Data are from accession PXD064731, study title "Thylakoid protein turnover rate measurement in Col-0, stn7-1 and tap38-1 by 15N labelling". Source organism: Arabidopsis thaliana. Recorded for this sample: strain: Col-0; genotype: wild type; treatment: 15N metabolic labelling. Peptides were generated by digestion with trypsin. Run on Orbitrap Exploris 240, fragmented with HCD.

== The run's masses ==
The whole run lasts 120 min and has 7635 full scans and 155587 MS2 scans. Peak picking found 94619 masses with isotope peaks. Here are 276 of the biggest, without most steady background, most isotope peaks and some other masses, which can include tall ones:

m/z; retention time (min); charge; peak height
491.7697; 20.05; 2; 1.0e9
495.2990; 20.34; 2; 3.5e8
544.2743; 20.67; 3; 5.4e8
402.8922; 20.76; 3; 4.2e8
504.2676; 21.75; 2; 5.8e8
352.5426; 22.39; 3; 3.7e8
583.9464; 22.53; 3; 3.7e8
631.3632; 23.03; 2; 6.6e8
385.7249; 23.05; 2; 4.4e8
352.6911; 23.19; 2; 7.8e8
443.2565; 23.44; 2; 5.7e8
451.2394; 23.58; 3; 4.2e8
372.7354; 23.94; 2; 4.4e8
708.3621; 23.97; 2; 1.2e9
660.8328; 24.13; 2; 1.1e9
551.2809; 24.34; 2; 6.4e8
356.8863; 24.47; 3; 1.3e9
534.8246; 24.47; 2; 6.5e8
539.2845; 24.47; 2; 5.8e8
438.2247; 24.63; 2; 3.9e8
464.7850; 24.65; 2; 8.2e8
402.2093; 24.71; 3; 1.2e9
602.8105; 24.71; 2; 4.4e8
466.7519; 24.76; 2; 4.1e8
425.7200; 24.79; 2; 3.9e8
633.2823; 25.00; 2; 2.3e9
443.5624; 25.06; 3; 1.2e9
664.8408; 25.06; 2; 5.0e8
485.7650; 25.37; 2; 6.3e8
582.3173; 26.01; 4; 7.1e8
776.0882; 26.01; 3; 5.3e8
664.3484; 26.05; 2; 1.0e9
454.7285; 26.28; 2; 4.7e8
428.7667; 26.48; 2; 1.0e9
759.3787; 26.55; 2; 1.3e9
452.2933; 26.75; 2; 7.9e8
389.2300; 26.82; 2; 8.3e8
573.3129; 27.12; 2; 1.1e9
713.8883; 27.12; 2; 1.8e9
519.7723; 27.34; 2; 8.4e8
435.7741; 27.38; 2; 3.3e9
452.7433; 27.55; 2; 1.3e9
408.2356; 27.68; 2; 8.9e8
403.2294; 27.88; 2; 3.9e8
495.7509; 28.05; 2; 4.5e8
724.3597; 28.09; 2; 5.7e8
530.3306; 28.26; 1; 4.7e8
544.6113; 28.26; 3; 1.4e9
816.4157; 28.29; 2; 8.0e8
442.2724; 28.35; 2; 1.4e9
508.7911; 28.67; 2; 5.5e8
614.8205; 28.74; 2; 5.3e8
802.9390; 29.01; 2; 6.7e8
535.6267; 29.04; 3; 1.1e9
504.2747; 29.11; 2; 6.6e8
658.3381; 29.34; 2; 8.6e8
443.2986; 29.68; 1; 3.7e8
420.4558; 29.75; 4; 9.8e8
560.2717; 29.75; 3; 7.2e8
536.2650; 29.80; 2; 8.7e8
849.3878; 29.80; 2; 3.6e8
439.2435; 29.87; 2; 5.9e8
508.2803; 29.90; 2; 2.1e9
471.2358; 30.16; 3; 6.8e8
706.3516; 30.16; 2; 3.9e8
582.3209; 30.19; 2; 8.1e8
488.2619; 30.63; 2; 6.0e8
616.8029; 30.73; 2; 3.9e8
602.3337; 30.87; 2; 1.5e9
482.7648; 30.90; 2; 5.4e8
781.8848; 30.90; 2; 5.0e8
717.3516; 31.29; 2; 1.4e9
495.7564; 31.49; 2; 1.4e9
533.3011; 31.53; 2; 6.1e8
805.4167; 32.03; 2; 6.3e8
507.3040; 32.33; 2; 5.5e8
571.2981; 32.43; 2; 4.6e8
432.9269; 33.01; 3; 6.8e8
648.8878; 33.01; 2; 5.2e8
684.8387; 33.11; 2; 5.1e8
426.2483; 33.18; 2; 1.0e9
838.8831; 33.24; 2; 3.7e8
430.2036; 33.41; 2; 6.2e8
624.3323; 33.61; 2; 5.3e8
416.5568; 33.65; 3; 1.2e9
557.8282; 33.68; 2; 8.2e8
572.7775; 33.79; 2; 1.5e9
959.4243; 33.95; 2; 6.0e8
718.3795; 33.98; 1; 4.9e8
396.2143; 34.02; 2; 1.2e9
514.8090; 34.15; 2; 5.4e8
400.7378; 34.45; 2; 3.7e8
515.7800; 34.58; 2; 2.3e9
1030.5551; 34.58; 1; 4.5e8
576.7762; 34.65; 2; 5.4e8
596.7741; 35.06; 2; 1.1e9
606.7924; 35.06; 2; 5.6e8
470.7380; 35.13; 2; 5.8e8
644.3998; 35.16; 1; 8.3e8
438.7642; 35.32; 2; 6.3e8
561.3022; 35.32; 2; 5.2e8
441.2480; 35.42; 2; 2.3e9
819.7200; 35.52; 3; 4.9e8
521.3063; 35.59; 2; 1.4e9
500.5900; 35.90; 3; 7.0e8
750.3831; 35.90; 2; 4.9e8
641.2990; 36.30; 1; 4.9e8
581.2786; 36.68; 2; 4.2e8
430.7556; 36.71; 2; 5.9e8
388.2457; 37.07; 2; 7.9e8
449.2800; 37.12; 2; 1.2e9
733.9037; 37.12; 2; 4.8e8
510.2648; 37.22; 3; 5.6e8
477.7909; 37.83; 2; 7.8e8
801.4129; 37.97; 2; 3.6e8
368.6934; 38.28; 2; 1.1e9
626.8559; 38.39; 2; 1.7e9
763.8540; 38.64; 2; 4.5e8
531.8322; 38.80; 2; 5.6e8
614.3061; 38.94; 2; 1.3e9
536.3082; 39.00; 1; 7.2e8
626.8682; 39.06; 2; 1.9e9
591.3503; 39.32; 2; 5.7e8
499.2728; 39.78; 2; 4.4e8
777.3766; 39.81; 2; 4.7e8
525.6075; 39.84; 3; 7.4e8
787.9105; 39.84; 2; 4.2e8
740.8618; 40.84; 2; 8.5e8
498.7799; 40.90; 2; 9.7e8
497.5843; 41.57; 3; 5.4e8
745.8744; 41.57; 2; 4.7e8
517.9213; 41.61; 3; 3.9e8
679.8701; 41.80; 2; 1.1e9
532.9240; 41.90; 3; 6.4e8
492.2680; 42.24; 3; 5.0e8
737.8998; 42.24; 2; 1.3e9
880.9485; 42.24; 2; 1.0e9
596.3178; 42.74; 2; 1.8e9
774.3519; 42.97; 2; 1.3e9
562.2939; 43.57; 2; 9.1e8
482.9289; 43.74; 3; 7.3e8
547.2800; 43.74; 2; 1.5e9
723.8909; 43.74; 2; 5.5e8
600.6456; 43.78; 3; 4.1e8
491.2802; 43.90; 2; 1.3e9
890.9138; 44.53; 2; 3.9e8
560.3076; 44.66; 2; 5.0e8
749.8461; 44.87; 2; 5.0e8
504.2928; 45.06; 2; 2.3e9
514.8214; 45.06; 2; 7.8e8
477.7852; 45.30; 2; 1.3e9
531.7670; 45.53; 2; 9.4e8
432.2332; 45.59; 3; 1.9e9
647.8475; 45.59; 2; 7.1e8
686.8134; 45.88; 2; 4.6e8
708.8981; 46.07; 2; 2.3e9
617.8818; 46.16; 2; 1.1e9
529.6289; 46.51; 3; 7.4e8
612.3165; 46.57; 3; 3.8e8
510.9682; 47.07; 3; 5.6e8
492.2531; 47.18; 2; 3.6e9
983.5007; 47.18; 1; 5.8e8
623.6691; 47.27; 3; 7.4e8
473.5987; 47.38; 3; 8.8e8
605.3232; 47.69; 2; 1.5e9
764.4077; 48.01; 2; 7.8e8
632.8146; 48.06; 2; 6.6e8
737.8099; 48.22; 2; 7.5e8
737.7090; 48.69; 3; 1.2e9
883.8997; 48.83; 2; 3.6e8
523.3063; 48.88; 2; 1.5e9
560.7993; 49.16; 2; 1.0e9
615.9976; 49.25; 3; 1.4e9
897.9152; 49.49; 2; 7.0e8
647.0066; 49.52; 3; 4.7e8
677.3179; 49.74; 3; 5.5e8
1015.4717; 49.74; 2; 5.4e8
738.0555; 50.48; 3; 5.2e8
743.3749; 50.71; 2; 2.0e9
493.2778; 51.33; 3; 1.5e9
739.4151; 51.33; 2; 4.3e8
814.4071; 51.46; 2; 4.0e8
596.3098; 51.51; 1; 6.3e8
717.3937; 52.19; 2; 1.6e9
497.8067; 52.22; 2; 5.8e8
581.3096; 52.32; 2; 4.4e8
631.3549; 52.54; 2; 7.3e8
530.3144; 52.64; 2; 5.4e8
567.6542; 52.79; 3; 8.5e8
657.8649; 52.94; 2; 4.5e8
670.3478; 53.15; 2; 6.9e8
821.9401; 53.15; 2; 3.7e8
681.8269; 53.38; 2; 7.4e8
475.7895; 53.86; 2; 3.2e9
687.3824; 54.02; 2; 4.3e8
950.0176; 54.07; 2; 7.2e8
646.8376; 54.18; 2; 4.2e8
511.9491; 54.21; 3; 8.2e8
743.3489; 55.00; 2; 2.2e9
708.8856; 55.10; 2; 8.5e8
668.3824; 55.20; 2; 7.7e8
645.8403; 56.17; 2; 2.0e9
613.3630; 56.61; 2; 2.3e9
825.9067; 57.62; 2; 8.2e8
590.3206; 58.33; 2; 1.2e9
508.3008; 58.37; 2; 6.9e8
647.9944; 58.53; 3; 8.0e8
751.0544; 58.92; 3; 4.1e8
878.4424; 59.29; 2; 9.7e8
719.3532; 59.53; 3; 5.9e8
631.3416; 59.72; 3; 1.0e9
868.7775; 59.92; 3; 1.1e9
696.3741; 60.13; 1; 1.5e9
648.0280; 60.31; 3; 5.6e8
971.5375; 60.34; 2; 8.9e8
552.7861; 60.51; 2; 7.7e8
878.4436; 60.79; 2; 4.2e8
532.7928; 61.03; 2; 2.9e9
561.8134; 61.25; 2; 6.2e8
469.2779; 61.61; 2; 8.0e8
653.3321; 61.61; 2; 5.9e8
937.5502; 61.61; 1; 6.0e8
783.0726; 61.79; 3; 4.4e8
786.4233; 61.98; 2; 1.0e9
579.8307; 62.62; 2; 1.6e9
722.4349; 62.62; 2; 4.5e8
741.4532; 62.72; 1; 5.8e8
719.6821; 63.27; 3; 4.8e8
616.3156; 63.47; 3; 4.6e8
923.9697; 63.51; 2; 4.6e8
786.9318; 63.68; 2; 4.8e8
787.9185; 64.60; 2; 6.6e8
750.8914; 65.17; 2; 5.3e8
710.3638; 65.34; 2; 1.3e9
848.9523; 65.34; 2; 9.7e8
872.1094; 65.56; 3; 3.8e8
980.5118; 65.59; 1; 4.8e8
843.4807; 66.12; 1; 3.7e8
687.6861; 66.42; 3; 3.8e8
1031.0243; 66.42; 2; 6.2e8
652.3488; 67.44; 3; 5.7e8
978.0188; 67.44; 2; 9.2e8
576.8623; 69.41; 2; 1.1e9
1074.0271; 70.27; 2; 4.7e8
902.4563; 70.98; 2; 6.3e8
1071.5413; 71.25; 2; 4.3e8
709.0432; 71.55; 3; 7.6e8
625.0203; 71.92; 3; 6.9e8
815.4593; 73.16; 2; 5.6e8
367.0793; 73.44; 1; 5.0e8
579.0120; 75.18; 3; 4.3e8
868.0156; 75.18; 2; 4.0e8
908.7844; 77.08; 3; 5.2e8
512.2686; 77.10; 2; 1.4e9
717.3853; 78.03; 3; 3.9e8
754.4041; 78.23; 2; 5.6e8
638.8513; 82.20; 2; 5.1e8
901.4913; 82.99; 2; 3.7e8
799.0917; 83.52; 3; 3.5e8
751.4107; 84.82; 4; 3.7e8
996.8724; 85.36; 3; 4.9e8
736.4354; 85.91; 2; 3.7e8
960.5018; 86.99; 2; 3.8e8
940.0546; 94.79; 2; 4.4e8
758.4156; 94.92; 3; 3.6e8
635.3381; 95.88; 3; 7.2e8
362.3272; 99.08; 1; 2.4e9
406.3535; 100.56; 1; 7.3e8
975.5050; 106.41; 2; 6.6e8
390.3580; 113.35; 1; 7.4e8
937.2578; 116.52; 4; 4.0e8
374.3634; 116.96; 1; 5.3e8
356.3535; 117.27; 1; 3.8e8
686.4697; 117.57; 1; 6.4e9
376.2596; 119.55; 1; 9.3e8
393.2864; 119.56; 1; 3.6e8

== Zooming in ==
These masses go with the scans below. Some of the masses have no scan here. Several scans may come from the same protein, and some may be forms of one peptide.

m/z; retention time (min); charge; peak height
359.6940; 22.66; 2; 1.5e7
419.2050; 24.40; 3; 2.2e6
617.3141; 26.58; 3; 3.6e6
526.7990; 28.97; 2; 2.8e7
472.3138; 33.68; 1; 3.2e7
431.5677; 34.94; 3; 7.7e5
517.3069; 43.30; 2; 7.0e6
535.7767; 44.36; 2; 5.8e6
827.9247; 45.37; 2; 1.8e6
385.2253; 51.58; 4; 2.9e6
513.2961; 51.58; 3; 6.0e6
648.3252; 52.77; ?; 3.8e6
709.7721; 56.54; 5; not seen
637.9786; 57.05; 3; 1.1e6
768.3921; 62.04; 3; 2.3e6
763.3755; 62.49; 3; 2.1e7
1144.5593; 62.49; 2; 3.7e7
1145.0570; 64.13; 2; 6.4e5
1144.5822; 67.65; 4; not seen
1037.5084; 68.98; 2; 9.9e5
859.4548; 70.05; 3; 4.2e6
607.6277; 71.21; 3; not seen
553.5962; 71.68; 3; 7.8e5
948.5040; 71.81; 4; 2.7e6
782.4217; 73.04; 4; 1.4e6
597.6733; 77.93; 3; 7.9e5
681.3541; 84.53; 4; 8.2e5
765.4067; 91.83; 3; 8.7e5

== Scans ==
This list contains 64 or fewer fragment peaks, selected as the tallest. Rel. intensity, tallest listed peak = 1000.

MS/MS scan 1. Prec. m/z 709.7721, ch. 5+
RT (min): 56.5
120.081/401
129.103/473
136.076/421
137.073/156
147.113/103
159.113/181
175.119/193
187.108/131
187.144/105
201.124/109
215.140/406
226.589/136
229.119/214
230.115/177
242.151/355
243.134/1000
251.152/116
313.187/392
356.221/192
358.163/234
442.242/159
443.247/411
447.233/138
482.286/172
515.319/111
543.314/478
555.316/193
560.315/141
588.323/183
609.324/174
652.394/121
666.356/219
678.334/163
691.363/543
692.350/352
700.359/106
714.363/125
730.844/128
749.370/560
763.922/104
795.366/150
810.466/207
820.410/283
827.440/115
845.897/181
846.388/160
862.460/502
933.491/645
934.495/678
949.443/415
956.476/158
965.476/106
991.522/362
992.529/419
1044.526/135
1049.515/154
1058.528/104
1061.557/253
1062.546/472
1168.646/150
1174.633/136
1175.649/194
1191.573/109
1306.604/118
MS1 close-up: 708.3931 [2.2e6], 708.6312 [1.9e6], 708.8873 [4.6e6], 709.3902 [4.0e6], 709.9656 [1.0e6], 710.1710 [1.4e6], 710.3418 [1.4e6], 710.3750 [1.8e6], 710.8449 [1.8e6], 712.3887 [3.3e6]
Likeliest peptide: LKDTVDVSALKPC[+57.0215]VLTLTEEDYNEGTAVAHVR picked at isotope +1 (prob. 0.90)
Fragment assignments: b(16)-NH3++ = 862.460; Y immonium = 136.076; y(8) = 810.466; y(1) = 175.119; y(15)++ = 845.897; y(4) = 482.286; y(14)++ = 795.366; y(13)++ = 730.844; y(6) = 652.394; b(14)++ = 763.922

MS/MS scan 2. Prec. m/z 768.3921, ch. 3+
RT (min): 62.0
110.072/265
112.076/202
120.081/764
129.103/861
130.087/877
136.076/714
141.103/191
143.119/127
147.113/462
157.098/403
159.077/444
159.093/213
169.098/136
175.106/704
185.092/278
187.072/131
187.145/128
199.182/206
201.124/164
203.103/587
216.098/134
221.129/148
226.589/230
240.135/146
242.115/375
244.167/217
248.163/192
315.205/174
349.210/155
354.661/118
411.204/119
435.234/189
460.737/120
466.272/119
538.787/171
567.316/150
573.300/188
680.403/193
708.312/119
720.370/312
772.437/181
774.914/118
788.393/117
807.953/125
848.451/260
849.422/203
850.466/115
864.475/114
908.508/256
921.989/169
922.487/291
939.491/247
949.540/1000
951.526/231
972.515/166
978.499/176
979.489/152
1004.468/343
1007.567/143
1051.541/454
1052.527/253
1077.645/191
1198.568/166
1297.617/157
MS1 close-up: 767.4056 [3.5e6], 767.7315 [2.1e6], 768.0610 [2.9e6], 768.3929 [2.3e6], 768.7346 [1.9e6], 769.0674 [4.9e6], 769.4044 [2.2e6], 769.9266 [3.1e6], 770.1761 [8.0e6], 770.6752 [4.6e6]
Likeliest peptide: SRETVSQTDYEVDLITAFTK (prob. 0.99)
Fragment assignments: y(1)-NH3 = 130.087; y(1)-H2O = 129.103; F immonium = 120.081; Y immonium = 136.076; y(1) = 147.113; b(9) = 1004.468; y(8) = 908.508; y(6) = 680.403; y(2) = 248.163; b(5) = 573.300; y(5) = 567.316; y(9) = 1007.567; y(4) = 466.272; b(7) = 788.393

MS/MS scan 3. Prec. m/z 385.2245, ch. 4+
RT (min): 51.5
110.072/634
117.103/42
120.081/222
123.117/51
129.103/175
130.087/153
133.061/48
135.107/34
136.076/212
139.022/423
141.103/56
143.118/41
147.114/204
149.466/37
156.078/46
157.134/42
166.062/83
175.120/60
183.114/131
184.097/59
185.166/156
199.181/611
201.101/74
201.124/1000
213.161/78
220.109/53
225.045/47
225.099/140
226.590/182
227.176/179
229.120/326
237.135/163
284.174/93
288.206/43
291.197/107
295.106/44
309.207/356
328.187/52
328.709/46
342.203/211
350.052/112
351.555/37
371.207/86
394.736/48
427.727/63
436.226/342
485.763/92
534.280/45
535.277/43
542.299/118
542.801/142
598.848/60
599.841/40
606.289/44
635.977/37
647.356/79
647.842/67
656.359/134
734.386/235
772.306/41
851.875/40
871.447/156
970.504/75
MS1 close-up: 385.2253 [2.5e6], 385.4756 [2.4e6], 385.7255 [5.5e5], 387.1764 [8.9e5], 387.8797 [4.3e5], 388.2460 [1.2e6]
Likeliest peptide: LLDLIVHSLYSHK (prob. 0.99)
Fragment assignments: int SL = 201.124; H immonium = 110.072; a(2) = 199.181; y(7)++ = 436.226; int LD = 229.120; y(6) = 734.386; Y immonium = 136.076; b(3) = 342.203; y(1) = 147.114; b(2) = 227.176; y(1)-H2O = 129.103; int VH = 237.135; int IV-CO = 185.166; y(7) = 871.447; y(1)-NH3 = 130.087; y(9)++ M+1 = 542.801; int HS = 225.099; y(11)++ = 656.359; int SL-H2O = 183.114; y(9)++ = 542.299; y(2) = 284.174; y(8)++ = 485.763; y(3) = 371.207; y(5) = 647.356; int IV = 213.161; y(8) = 970.504; y(11)-NH3++ = 647.842; y(10)++ = 598.848

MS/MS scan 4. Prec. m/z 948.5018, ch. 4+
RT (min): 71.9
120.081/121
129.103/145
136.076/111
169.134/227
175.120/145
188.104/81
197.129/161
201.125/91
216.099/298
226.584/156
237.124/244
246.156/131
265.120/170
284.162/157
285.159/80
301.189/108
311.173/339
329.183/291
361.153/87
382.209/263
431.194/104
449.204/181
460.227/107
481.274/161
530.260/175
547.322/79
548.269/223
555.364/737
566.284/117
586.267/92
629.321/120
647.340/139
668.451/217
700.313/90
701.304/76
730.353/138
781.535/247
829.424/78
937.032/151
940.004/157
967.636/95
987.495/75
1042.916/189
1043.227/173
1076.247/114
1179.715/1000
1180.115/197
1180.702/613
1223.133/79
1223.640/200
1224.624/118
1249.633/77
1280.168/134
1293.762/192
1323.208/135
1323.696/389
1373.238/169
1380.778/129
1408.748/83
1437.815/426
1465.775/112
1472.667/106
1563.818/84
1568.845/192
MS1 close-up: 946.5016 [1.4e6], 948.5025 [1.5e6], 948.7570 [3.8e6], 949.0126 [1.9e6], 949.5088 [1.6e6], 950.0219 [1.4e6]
Likeliest peptide: TYTTVVPVNAVSLSPLLN[+0.9840]HVVLGGGQDASAVTTTDHR (prob. 0.70); TYTTVVPVNAVSLSPLLNHVVLGGGQ[+0.9840]DASAVTTTDHR (prob. 0.05); none of these (prob. 0.25)
Localization is not certain.
Fragment assignments, taking the likeliest candidate: y(26)++ = 1323.696; int PVN = 311.173; int ASAV = 329.183; a(2) = 237.124; b(5)-H2O = 548.269; y(24)++ = 1223.640; y(23)++ = 1180.115; b(4)-H2O = 449.204; b(2) = 265.120; y(27)++ = 1373.238; y(1) = 175.120; b(6)-H2O = 647.340; y(6) = 730.353; y(25)++ = 1280.168; b(5) = 566.284; y(29)++ = 1465.775; Y immonium = 136.076; y(15) = 1472.667; y(31)++ = 1563.818; y(28)++ = 1408.748; int VNA = 285.159; y(7) = 829.424; y(9) = 987.495

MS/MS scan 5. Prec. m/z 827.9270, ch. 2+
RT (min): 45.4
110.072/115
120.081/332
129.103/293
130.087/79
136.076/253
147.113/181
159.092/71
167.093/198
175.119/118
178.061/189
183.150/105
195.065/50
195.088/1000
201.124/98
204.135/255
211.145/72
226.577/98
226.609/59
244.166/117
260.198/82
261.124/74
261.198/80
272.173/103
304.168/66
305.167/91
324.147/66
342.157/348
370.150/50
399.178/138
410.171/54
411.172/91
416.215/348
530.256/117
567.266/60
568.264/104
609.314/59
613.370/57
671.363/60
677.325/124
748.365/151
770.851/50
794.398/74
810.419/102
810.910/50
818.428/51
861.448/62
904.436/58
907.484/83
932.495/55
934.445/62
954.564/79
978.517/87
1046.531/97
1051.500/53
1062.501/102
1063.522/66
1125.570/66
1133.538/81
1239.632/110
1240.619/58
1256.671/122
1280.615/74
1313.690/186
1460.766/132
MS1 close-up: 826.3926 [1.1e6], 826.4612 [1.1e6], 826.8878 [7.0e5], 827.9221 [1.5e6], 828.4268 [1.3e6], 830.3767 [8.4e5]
Likeliest peptide: GHFGPINALAFNPDGK (prob. 0.99)
Fragment assignments: b(2) = 195.088; b(3) = 342.157; y(4) = 416.215; F immonium = 120.081; y(1)-H2O = 129.103; y(2) = 204.135; a(2) = 167.093; y(13) = 1313.690; y(1) = 147.113; y(7) = 748.365; b(4) = 399.178; y(14) = 1460.766; y(6) = 677.325; y(12) = 1256.671; y(5) = 530.256; H immonium = 110.072; b(12) = 1239.632; int PI-CO = 183.150; y(10) = 1046.531; b(10) = 978.517; b(9) = 907.484; y(1)-NH3 = 130.087; b(8) = 794.398; int PI = 211.145; b(3)-H2O = 324.147; y(8) = 861.448; b(6) = 609.314; y(9) = 932.495

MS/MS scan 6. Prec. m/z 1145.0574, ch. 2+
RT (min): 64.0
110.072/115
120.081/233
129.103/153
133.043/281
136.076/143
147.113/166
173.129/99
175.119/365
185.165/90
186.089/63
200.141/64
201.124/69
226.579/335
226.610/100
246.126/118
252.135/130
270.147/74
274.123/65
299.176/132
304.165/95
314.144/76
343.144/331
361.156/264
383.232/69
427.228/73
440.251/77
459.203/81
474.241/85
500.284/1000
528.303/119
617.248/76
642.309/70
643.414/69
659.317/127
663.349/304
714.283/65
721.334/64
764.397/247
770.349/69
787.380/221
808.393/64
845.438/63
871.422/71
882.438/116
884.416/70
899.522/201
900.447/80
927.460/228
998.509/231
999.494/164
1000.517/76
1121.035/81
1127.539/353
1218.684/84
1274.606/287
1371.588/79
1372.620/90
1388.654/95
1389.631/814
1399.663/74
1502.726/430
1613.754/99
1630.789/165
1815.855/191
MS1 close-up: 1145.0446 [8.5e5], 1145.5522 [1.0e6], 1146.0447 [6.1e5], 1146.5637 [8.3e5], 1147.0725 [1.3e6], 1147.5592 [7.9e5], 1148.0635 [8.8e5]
Likeliest peptide: LSC[+57.0215]LGQQIN[+0.9840]FEAYTYPVER (prob. 0.98)
Fragment assignments: y(4) = 500.284; y(11) = 1389.631; y(12) = 1502.726; y(1) = 175.119; y(9) = 1127.539; b(3)-H2O = 343.144; y(5) = 663.349; y(10) = 1274.606; C(cam) immonium = 133.043; b(3) = 361.156; y(6) = 764.397; F immonium = 120.081; y(8) = 998.509; y(7) = 927.460; b(7) = 787.380; y(15) = 1815.855; y(13) = 1630.789; Y immonium = 136.076; b(6) = 659.317; int C[+57.0215]L-CO = 246.126; y(13)-NH3 = 1613.754; a(2) = 173.129; y(2) = 304.165; y(11)-NH3 = 1372.620; b(4) = 474.241; int C[+57.0215]LGQ = 459.203; int GQQ = 314.144; int LGQQ = 427.228; y(14)-NH3++ = 871.422; b(2) = 201.124; b(7)-NH3 = 770.349; int C[+57.0215]L = 274.123; int GQ = 186.089

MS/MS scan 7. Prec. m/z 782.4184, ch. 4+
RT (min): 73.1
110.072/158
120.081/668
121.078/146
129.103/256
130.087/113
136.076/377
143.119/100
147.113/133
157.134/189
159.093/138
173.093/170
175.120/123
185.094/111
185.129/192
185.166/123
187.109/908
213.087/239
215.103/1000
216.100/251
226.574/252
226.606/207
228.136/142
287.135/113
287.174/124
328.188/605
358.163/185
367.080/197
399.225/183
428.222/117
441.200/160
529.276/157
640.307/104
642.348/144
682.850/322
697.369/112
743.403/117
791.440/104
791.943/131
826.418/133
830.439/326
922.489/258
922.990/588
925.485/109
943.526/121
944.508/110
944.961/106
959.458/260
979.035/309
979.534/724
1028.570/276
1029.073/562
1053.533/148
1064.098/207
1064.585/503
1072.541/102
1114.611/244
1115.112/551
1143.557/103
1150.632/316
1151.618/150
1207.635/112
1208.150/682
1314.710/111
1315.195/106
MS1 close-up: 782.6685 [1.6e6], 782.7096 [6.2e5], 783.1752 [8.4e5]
Likeliest peptide: DVIATGGVDATAVLFDRPSGQILSTLTGHSK (prob. 0.99)
Fragment assignments: b(2) = 215.103; a(2) = 187.109; F immonium = 120.081; b(3) = 328.188; y(19)++ M+1 = 1029.073; y(21)++ M+1 = 1115.112; y(8) = 830.439; y(18)++ = 979.035; y(19)++ = 1028.570; y(17)++ = 922.489; y(1)-H2O = 129.103; int TGG = 216.100; y(21)++ = 1114.611; y(20)++ = 1064.098; b(4) = 399.225; H immonium = 110.072; y(5) = 529.276; b(12)-H2O = 1053.533; y(6) = 642.348; y(1) = 147.113; y(15)++ M+1 = 791.943; y(9) = 943.526; y(4) = 428.222; y(7) = 743.403; y(1)-NH3 = 130.087; int ATGG = 287.135; y(23)++ = 1207.635; y(15)++ = 791.440

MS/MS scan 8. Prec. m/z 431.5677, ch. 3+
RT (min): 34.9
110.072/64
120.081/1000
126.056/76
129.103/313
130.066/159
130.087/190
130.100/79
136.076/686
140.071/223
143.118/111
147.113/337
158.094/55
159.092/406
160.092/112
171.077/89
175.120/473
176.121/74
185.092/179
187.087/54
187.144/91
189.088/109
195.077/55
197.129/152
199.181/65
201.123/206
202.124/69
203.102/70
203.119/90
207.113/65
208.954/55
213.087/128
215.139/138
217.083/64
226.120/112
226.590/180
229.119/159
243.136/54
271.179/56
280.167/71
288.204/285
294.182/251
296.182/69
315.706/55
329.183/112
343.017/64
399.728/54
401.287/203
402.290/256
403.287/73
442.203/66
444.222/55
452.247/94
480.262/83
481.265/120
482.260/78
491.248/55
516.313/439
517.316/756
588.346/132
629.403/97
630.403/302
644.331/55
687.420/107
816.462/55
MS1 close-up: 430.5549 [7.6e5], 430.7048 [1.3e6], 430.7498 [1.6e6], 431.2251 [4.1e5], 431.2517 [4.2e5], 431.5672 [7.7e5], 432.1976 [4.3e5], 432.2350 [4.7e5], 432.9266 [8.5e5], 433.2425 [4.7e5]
Likeliest peptide: ELFSEVGDLKR (prob. 0.98)
Fragment assignments: F immonium = 120.081; y(1) = 175.120; a(2) = 215.139; y(5) = 588.346; y(6) = 687.420; y(8)++ = 452.247; y(1) M+1 = 176.121; y(1)-NH3 = 158.094; y(7) = 816.462; y(7)-H2O++ = 399.728; b(2) = 243.136

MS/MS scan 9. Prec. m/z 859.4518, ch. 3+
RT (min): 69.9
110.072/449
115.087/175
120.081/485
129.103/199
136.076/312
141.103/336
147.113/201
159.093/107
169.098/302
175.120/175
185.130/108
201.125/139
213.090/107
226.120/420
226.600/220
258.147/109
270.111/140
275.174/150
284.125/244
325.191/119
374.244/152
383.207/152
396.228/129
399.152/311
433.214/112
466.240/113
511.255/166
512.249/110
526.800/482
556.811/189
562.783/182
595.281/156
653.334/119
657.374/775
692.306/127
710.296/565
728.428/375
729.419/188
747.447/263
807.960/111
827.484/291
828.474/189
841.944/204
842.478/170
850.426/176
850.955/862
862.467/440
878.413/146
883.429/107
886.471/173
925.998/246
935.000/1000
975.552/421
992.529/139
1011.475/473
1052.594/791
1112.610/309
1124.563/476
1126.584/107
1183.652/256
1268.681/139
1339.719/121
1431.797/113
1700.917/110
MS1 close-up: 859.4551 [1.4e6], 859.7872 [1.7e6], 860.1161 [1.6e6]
Likeliest peptide: LGPDQAATEQLLATDPQVAPWVQK (prob. 0.99)
Fragment assignments: y(9) = 1052.594; y(5) = 657.374; y(9)++ = 526.800; b(11) = 1124.563; b(10) = 1011.475; y(6) = 728.428; y(7) = 827.484; y(1) = 147.113; y(1)-H2O = 129.103; b(5) = 511.255; y(3) = 374.244; int PWV = 383.207; y(2) = 275.174; int GPD = 270.111; y(11) = 1268.681; int PQVA = 396.228; y(12) = 1339.719; b(7) = 653.334; int PQV = 325.191; y(2)-NH3 = 258.147; b(9) = 883.429; W immonium = 159.093

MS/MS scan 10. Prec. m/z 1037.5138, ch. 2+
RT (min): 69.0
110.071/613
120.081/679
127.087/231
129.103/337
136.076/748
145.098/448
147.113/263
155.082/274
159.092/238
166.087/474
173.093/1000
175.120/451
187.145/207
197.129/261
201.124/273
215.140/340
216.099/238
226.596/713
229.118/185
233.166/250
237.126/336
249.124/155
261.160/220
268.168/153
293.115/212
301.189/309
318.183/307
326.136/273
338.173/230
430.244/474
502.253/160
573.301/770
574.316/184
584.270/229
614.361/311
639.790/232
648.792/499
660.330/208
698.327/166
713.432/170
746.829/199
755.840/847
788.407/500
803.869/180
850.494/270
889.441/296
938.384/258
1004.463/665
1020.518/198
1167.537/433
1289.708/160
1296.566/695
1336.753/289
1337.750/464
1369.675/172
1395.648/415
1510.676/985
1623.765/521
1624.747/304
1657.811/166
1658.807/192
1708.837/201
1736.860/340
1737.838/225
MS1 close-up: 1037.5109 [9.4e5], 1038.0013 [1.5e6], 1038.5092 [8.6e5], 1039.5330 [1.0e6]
Against scan 2, the neutral mass is about 229.14 Da lighter. Recurring here: that scan's b(5) and b(9). Moved by the same mass: that scan's y(4) to 237.126 (y(2) here), y(5) to 338.173 (y(3) here).
Likeliest peptide: SRETVSQTDYEVDLITAF (prob. 0.99)
Fragment assignments: int TA = 173.093; b(13) = 1510.676; b(13)++ = 755.840; b(5) = 573.301; Y immonium = 136.076; b(11) = 1296.566; F immonium = 120.081; b(9) = 1004.463; b(14) = 1623.765; b(11)++ = 648.792; y(1) = 166.087; int TA-CO = 145.098; b(10) = 1167.537; b(12) = 1395.648; int IT = 215.140; b(15) = 1736.860; y(2) = 237.126; b(8) = 889.441; int TA-H2O = 155.082; int TV = 201.124; int IT-H2O = 197.129; int SQ = 216.099; b(11)-H2O++ = 639.790; y(3) = 338.173; b(10)++ = 584.270; int YE = 293.115; b(6) = 660.330; int IT-CO = 187.145; a(15) = 1708.837; b(13)-H2O++ = 746.829; int EV = 229.118; b(14)-NH3++ = 803.869; b(12)++ = 698.327

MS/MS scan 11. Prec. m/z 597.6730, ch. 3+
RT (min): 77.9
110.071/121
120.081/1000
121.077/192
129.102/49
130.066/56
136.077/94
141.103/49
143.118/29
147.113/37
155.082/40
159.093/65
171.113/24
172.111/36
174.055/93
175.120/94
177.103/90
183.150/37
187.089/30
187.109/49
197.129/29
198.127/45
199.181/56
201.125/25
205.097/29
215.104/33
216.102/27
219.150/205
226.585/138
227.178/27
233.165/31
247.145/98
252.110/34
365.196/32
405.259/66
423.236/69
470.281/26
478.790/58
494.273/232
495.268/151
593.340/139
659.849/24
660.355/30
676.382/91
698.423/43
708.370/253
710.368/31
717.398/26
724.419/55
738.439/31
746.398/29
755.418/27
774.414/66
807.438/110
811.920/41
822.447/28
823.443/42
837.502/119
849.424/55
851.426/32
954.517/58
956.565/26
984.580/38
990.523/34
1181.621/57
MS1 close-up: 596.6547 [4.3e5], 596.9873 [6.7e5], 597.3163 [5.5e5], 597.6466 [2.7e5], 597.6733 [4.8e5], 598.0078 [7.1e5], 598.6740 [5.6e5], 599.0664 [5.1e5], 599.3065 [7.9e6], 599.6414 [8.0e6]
Likeliest peptide: VFLLHNLFVDVATFR (prob. 0.99)
Fragment assignments: F immonium = 120.081; y(6) = 708.370; y(4) = 494.273; a(2) = 219.150; y(5) = 593.340; H immonium = 110.071; b(7) = 837.502; y(7) = 807.438; b(2) = 247.145; y(1) = 175.120; b(12)-NH3++ = 676.382; y(3) = 423.236; y(8) = 954.517; int LL-CO = 199.181; b(6) = 724.419; int VD-CO = 187.109; b(8) = 984.580; int HN = 252.110; int VD = 215.104; int LHN = 365.196; y(11)++ M+1 = 660.355; int VA-CO = 143.118; int LL = 227.178; int VA = 171.113; y(11)++ = 659.849

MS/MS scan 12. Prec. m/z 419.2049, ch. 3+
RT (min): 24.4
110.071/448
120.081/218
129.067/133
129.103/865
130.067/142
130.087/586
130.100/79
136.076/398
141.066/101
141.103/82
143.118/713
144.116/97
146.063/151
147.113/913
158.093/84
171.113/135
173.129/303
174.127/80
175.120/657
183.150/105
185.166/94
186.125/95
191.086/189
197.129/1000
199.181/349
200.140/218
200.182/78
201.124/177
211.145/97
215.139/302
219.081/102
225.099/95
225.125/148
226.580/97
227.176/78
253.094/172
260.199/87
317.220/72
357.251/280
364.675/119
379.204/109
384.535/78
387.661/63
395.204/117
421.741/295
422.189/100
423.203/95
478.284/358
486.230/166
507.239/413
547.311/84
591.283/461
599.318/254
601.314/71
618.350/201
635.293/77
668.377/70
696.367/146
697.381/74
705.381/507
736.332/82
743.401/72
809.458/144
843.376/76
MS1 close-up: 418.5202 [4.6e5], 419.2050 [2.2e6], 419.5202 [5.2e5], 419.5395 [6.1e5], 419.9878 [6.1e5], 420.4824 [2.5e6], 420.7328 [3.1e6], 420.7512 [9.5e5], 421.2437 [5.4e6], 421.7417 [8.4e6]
Likeliest peptide: ELGLDHPDTMK (prob. 0.99)
Fragment assignments: y(1) = 147.113; y(1)-H2O = 129.103; y(1)-NH3 = 130.087; y(5) = 591.283; H immonium = 110.071; y(9)++ = 507.239; a(2) = 215.139; b(2)-H2O = 225.125; y(6)++ = 364.675; y(3) = 379.204; y(7)++ = 422.189; int GLDH = 423.203; y(7) = 843.376

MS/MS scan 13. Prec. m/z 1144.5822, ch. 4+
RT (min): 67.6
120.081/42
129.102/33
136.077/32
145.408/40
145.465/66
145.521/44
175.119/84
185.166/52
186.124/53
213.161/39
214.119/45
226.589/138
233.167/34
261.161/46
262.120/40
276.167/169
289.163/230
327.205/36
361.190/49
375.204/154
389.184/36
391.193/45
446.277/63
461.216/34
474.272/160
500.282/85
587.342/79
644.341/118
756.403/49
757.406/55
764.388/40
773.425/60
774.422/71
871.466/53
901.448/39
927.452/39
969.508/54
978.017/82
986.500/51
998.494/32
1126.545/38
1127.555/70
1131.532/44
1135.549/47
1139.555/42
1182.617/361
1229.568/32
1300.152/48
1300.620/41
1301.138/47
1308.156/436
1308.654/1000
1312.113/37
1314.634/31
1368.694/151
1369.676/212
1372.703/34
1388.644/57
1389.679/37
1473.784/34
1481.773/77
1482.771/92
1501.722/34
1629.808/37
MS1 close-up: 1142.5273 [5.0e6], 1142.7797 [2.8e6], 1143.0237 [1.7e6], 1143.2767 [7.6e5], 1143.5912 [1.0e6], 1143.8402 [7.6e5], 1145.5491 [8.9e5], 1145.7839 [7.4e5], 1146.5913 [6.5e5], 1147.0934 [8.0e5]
Likeliest peptide: SRETVSQTDYEVDLITAFTKLSC[+57.0215]LGQQINFEAYTYPVER picked at isotope +3 (prob. 0.55); none of these (prob. 0.45)
Fragment assignments: y(4) = 500.282; y(1) = 175.119; y(9) = 1127.555; y(11) = 1388.644; y(19)-H2O++ = 1135.549; F immonium = 120.081; prec-NH3++++ = 1139.555; y(6) = 764.388; y(7) = 927.452; y(13) = 1629.808; y(12) = 1501.722; y(8) = 998.494; Y immonium = 136.077; b(23)-NH3++ = 1314.634

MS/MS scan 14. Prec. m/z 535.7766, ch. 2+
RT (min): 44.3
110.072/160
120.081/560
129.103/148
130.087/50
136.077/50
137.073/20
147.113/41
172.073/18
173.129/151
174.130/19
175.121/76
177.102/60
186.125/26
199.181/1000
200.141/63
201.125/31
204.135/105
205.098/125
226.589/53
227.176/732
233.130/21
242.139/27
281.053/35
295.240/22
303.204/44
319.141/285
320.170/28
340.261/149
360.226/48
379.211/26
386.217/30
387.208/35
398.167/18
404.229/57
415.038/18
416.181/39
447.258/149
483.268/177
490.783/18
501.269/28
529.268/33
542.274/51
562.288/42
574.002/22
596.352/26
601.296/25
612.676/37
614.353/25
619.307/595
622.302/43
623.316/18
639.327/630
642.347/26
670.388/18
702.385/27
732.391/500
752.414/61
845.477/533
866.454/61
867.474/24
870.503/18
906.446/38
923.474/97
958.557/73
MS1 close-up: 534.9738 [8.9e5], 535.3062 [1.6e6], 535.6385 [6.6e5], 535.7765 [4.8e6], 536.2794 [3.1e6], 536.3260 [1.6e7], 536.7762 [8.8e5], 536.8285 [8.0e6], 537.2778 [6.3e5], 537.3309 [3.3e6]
Likeliest peptide: FGNLPYGFR (prob. 0.99)
Fragment assignments: y(5) = 639.327; F immonium = 120.081; b(3) = 319.141; b(2) = 205.098; y(8) = 923.474; y(1) = 175.121; y(6) = 752.414; y(7) = 866.454; a(2) = 177.102; y(4) = 542.274; Y immonium = 136.077; y(5)-NH3 = 622.302; y(8)-NH3 = 906.446; y(5)++ = 320.170; y(3) = 379.211

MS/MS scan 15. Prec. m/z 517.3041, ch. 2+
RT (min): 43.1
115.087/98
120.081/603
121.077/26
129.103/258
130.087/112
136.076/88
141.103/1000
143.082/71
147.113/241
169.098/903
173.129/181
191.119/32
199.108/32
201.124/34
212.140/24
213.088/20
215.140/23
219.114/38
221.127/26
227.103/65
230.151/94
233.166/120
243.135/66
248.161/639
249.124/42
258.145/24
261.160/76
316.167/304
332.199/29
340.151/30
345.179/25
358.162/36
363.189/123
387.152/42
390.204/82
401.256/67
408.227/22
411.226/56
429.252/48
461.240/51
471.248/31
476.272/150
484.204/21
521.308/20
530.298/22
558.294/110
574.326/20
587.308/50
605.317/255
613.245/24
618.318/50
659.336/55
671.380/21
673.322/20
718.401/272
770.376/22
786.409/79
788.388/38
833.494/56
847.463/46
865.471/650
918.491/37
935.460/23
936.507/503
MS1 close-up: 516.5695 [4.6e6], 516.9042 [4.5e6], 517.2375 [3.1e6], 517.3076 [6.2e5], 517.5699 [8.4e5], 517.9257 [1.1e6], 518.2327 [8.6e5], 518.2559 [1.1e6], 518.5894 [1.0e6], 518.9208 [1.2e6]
Likeliest peptide: SLGAAIIFNK (prob. 0.55); none of these (prob. 0.45)
Fragment assignments: F immonium = 120.081; y(1)-H2O = 129.103; y(1) = 147.113; a(2) = 173.129; y(1)-NH3 = 130.087; a(3) = 230.151; y(2) = 261.160; y(8) = 833.494; b(2) = 201.124; b(3) = 258.145; y(3) = 408.227; y(4) = 521.308

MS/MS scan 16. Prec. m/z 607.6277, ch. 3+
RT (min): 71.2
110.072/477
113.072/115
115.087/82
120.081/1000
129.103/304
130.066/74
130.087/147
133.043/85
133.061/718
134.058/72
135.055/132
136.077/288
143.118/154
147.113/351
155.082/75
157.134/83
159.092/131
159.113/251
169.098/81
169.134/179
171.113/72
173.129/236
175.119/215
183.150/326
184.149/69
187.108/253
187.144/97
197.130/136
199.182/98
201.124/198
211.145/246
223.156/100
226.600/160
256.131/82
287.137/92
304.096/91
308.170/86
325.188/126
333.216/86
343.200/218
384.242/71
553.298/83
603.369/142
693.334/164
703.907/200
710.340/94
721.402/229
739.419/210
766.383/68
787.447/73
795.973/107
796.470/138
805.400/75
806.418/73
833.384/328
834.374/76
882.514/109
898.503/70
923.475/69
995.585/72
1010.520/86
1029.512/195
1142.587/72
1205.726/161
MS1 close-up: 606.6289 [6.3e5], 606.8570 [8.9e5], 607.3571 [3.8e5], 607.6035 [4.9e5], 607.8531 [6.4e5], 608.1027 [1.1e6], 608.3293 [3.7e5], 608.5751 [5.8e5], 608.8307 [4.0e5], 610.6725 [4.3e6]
Likeliest peptide: no reliable match

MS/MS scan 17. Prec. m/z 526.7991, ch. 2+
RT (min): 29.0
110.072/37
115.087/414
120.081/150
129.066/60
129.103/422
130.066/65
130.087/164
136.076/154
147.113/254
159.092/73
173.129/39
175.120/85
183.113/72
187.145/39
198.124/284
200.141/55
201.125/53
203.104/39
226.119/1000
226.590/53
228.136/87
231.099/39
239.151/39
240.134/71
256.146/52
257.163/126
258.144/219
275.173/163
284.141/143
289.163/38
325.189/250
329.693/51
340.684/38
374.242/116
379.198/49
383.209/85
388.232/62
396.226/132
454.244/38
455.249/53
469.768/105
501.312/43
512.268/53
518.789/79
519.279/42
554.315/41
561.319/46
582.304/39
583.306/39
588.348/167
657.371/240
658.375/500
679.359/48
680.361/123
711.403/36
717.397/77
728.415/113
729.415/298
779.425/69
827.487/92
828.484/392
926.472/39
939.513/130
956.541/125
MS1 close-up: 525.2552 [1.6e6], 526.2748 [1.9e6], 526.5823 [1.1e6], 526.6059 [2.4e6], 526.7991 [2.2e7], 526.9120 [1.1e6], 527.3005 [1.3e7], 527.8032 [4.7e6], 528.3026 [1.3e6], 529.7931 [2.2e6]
Relative to scan 9, the neutral mass is about 1523.75 Da lighter. Shared peaks include that scan's y(1), y(2), y(3), y(5), y(6) and y(7).
Likeliest peptide: PQVAPWVQK (prob. 0.99)
Fragment assignments: b(2) = 226.119; y(1)-H2O = 129.103; a(2) = 198.124; y(1) = 147.113; b(3) = 325.189; y(5) = 657.371; y(2)-NH3 = 258.144; y(1)-NH3 = 130.087; y(2) = 275.173; b(4) = 396.226; y(2)-H2O = 257.163; y(3) = 374.242; y(6) = 728.415; y(7) = 827.487; int PWV = 383.209; W immonium = 159.092; b(4)-NH3 = 379.198; b(6) = 679.359; int VAPW = 454.244

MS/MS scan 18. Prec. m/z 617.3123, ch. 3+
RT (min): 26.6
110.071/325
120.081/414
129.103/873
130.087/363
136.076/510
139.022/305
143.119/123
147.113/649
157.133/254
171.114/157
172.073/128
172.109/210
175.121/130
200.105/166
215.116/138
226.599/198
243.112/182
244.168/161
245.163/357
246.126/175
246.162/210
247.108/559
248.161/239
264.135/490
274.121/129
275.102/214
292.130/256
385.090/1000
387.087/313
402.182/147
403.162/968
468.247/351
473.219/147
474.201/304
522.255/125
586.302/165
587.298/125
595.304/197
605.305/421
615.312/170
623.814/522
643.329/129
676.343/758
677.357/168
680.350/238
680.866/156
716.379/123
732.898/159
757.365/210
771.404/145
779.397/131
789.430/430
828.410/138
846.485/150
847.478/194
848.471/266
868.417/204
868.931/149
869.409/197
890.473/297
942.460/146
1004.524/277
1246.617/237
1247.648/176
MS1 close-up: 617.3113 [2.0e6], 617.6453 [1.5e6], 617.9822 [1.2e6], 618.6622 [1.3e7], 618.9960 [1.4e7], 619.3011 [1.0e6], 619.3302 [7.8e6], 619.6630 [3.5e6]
Likeliest peptide: QYQALGGGANTIAHGYTK (prob. 0.99)
Fragment assignments: b(3)-NH3 = 403.162; y(1)-H2O = 129.103; y(6) = 676.343; y(1) = 147.113; y(13)++ = 623.814; Y immonium = 136.076; a(2) = 264.135; y(7) = 789.430; y(5) = 605.305; y(1)-NH3 = 130.087; y(4) = 468.247; H immonium = 110.071; b(4)-NH3 = 474.201; y(8) = 890.473; y(9) = 1004.524; b(2) = 292.130; y(2) = 248.161; y(14)++ = 680.350; y(13) = 1246.617; b(2)-NH3 = 275.102; b(8)-H2O = 757.365; int QA-CO = 172.109; y(12)++ = 595.304; int GAN = 243.112; int QA = 200.105; b(5)-H2O = 586.302; int LG = 171.114; b(3)-H2O = 402.182; b(4)-H2O = 473.219; b(9)-H2O = 828.410; b(6)-H2O = 643.329; b(2)-H2O = 274.121; int GGG = 172.073; y(5)-H2O = 587.298; int LG-CO = 143.119

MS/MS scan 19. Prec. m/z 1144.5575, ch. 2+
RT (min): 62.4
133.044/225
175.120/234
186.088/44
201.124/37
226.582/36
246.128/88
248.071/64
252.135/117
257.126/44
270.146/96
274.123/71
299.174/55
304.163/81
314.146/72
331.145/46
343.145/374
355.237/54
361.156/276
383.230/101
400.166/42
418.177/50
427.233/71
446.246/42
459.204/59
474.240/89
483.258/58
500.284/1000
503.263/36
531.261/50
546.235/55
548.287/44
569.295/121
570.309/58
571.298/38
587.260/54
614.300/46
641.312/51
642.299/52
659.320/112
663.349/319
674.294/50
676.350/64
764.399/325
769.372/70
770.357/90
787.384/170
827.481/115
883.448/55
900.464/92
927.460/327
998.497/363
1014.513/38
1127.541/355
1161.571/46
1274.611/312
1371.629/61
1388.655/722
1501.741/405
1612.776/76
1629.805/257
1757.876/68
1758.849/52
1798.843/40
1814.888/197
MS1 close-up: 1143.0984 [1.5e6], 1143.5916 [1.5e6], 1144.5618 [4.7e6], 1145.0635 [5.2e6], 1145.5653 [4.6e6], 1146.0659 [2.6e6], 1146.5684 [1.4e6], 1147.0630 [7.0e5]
Against scan 6, this peptide measures about 1.00 Da lighter. Shared peaks include scan 6's y(2), y(4), y(5), y(6), y(7), y(8), y(9) and y(10). Moved by the same mass: that scan's y(11) to 1388.655, y(12) to 1501.741, y(13) to 1629.805, y(15) to 1814.888.
Likeliest peptide: LSC[+57.0215]LGQQINFEAYTYPVER (prob. 0.99)
Fragment assignments: y(4) = 500.284; y(11) = 1388.655; y(12) = 1501.741; b(3)-H2O = 343.145; y(8) = 998.497; y(9) = 1127.541; y(7) = 927.460; y(6) = 764.399; y(5) = 663.349; y(10) = 1274.611; b(3) = 361.156; y(13) = 1629.805; y(1) = 175.120; C(cam) immonium = 133.044; y(15) = 1814.888; b(7) = 787.384; b(6) = 659.320; b(8) = 900.464; b(7)-NH3 = 770.357; b(4) = 474.240; int C[+57.0215]L-CO = 246.128; y(2) = 304.163; y(13)-NH3 = 1612.776; int GQQ = 314.146; int C[+57.0215]L = 274.123; int LGQQ = 427.233; b(7)-H2O = 769.372; int SC[+57.0215] = 248.071; y(11)-NH3 = 1371.629; int C[+57.0215]LGQ = 459.204; y(4)-NH3 = 483.258; int LGQ = 299.174; b(6)-NH3 = 642.299; b(6)-H2O = 641.312; b(5) = 531.261; int SC[+57.0215]LG = 418.177; b(10) = 1161.571; int C[+57.0215]LG = 331.145; int GQ = 186.088; int QQ = 257.126; a(4) = 446.246; b(9) = 1014.513; b(2) = 201.124; a(5) = 503.263

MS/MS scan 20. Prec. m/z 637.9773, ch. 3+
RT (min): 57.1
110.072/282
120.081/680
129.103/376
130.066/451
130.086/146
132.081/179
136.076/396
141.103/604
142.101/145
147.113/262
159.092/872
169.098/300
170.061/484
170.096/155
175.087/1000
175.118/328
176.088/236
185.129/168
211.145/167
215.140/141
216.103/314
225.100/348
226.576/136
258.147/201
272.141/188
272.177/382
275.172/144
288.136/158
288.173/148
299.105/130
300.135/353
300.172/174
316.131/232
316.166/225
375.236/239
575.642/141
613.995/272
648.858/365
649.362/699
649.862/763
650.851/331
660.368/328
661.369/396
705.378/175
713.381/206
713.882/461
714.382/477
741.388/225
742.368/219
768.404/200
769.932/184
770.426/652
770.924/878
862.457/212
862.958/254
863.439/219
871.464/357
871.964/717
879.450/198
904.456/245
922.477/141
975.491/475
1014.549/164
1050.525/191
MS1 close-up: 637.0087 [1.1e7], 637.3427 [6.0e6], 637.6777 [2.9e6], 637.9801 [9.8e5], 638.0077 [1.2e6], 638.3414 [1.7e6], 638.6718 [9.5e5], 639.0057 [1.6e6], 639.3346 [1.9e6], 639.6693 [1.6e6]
Likeliest peptide: WELGAC[+57.0215]WIQHLQDQK (prob. 0.90)
Fragment assignments: W immonium = 159.092; y(1)-H2O = 129.103; H immonium = 110.072; y(1) = 147.113; b(2) = 316.131; y(14)++ = 863.439; y(12)++ = 742.368; y(2)-NH3 = 258.147; y(6) = 768.404; y(7)-NH3 = 879.450; a(2) = 288.136; y(1)-NH3 = 130.086; y(2) = 275.172

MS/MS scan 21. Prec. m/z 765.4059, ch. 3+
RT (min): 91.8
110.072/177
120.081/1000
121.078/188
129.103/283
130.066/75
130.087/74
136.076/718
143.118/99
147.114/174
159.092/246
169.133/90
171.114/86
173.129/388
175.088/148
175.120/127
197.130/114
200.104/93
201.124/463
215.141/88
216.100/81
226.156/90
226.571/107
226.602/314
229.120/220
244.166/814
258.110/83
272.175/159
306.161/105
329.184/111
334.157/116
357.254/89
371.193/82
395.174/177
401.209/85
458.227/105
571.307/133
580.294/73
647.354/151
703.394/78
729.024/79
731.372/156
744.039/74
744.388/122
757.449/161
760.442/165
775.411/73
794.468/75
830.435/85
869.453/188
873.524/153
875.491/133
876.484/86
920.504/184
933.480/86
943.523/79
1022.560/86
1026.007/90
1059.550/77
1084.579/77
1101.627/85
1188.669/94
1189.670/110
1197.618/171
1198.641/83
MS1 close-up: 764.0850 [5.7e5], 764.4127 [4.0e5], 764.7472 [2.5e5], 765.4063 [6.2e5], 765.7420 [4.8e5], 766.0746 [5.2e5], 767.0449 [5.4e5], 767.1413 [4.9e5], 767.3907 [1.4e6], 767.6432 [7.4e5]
Likeliest peptide: SLQELVDLAQNYYTEVAIPK (prob. 0.99)
Fragment assignments: y(2) = 244.166; Y immonium = 136.076; b(2) = 201.124; a(2) = 173.129; y(1)-H2O = 129.103; y(1) = 147.114; y(10) = 1197.618; y(7) = 757.449; b(5) = 571.307; b(3) = 329.184; b(4) = 458.227; y(2)-H2O = 226.156; y(3) = 357.254; int LQE = 371.193; y(1)-NH3 = 130.087

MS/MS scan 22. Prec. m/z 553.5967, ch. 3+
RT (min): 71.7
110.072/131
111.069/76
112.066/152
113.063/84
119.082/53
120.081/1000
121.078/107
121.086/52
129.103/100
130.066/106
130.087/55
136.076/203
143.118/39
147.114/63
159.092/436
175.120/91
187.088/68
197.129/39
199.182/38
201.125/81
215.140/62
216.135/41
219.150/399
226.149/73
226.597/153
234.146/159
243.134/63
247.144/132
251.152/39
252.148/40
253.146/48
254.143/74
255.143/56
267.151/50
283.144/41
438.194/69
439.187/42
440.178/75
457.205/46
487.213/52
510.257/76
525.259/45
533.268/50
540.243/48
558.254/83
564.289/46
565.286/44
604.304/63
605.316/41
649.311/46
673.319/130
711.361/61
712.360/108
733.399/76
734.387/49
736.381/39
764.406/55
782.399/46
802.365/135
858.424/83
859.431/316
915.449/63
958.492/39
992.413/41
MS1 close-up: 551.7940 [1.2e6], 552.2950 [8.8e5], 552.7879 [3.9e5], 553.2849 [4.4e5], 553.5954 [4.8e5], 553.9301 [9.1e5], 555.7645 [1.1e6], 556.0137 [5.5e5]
Likeliest peptide: TQDAAAWLEYFESK (prob. 0.99)
Fragment assignments: F immonium = 120.081; W immonium = 159.092; Y immonium = 136.076; y(2) = 234.146; y(6) = 802.365; y(5) = 673.319; y(1)-H2O = 129.103; b(6) = 558.254; y(4) = 510.257; int LE = 243.134; y(7) = 915.449; y(1) = 147.114; int LE-CO = 215.140; y(1)-NH3 = 130.087; b(5) = 487.213; b(6)-H2O = 540.243; y(11)-NH3++ = 649.311; y(2)-H2O = 216.135

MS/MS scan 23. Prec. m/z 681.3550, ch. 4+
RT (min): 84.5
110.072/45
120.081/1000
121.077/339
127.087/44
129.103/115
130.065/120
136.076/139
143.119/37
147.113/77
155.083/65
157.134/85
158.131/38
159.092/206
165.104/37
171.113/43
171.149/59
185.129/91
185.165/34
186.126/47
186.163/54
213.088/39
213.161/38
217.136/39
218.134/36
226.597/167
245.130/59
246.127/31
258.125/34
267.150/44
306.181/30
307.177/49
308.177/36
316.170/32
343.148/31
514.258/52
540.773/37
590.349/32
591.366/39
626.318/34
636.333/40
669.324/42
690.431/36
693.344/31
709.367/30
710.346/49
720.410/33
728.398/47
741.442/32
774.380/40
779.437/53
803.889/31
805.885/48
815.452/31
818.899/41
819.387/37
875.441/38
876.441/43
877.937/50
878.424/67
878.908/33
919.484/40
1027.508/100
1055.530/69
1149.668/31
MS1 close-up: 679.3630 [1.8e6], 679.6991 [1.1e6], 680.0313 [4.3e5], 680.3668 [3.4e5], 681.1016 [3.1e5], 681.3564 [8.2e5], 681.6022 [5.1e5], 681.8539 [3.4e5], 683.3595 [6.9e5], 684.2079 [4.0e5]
Likeliest peptide: VVDLLYDTAIISSGFTPDSPAELGNK (prob. 0.60); none of these (prob. 0.40)
Fragment assignments: F immonium = 120.081; Y immonium = 136.076; y(1)-H2O = 129.103; y(10) = 1027.508; y(1) = 147.113; a(2) = 171.149; y(10)++ = 514.258; y(14)++ = 710.346; y(7) = 728.398; b(8) = 919.484

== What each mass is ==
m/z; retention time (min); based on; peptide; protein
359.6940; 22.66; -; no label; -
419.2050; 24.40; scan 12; ELGLDHPDTMK; REC1 (or a close relative)
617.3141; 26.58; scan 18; QYQALGGGANTIAHGYTK; PIP1-2
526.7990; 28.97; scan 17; PQVAPWVQK; TL29
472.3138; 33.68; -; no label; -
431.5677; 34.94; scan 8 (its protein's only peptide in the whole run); ELFSEVGDLKR; ALY2 (rests on one peptide)
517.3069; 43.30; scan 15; SLGAAIIFNK (uncertain); PIP1-2, if the peptide is right
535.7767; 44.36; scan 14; FGNLPYGFR; REC1 (or a close relative)
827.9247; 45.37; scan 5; GHFGPINALAFNPDGK; TIF3I1
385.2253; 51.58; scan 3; LLDLIVHSLYSHK; HSP90-5
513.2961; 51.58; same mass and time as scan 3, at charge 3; LLDLIVHSLYSHK; HSP90-5
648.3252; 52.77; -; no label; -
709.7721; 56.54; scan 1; LKDTVDVSALKPC[+57.0215]VLTLTEEDYNEGTAVAHVR picked at isotope +1; REC1
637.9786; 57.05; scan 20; WELGAC[+57.0215]WIQHLQDQK; REC1
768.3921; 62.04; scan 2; SRETVSQTDYEVDLITAFTK; TL29
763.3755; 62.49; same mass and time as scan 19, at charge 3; LSC[+57.0215]LGQQINFEAYTYPVER; TL29
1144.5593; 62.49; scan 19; LSC[+57.0215]LGQQINFEAYTYPVER; TL29
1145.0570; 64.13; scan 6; LSC[+57.0215]LGQQIN[+0.9840]FEAYTYPVER; TL29
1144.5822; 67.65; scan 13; SRETVSQTDYEVDLITAFTKLSC[+57.0215]LGQQINFEAYTYPVER picked at isotope +3 (uncertain); TL29, if the peptide is right
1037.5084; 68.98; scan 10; SRETVSQTDYEVDLITAF; TL29
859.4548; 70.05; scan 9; LGPDQAATEQLLATDPQVAPWVQK; TL29
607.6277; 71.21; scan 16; no label; -
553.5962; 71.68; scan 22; TQDAAAWLEYFESK; REC1 (or a close relative)
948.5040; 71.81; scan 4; TYTTVVPVNAVSLSPLLN[+0.9840]HVVLGGGQDASAVTTTDHR (uncertain); TIF3I1, if the peptide is right
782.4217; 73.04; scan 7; DVIATGGVDATAVLFDRPSGQILSTLTGHSK; PRP19B
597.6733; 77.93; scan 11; VFLLHNLFVDVATFR; REC1
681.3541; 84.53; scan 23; VVDLLYDTAIISSGFTPDSPAELGNK (uncertain); HSP90-5, if the peptide is right
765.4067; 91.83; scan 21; SLQELVDLAQNYYTEVAIPK; REC1

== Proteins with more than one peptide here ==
- Scans 1, 11, 12, 14, 20, 21 and 22: 7 peptides of Protein REDUCED CHLOROPLAST COVERAGE 1 (REC1, F4HS99). These scans cover residues 78-109, 273-281, 351-365, 552-566, 669-688, 955-965 and 1089-1102 of its 1797 residues. 3 of the peptides could also come from a close relative.
- Scans 2, 6, 9, 10, 17 and 19: 5 peptides of Thylakoid lumenal 29 kDa protein, chloroplastic (TL29, P82281). These scans cover residues 276-299 and 303-341 of its 349 residues. Scan 13 may belong here too.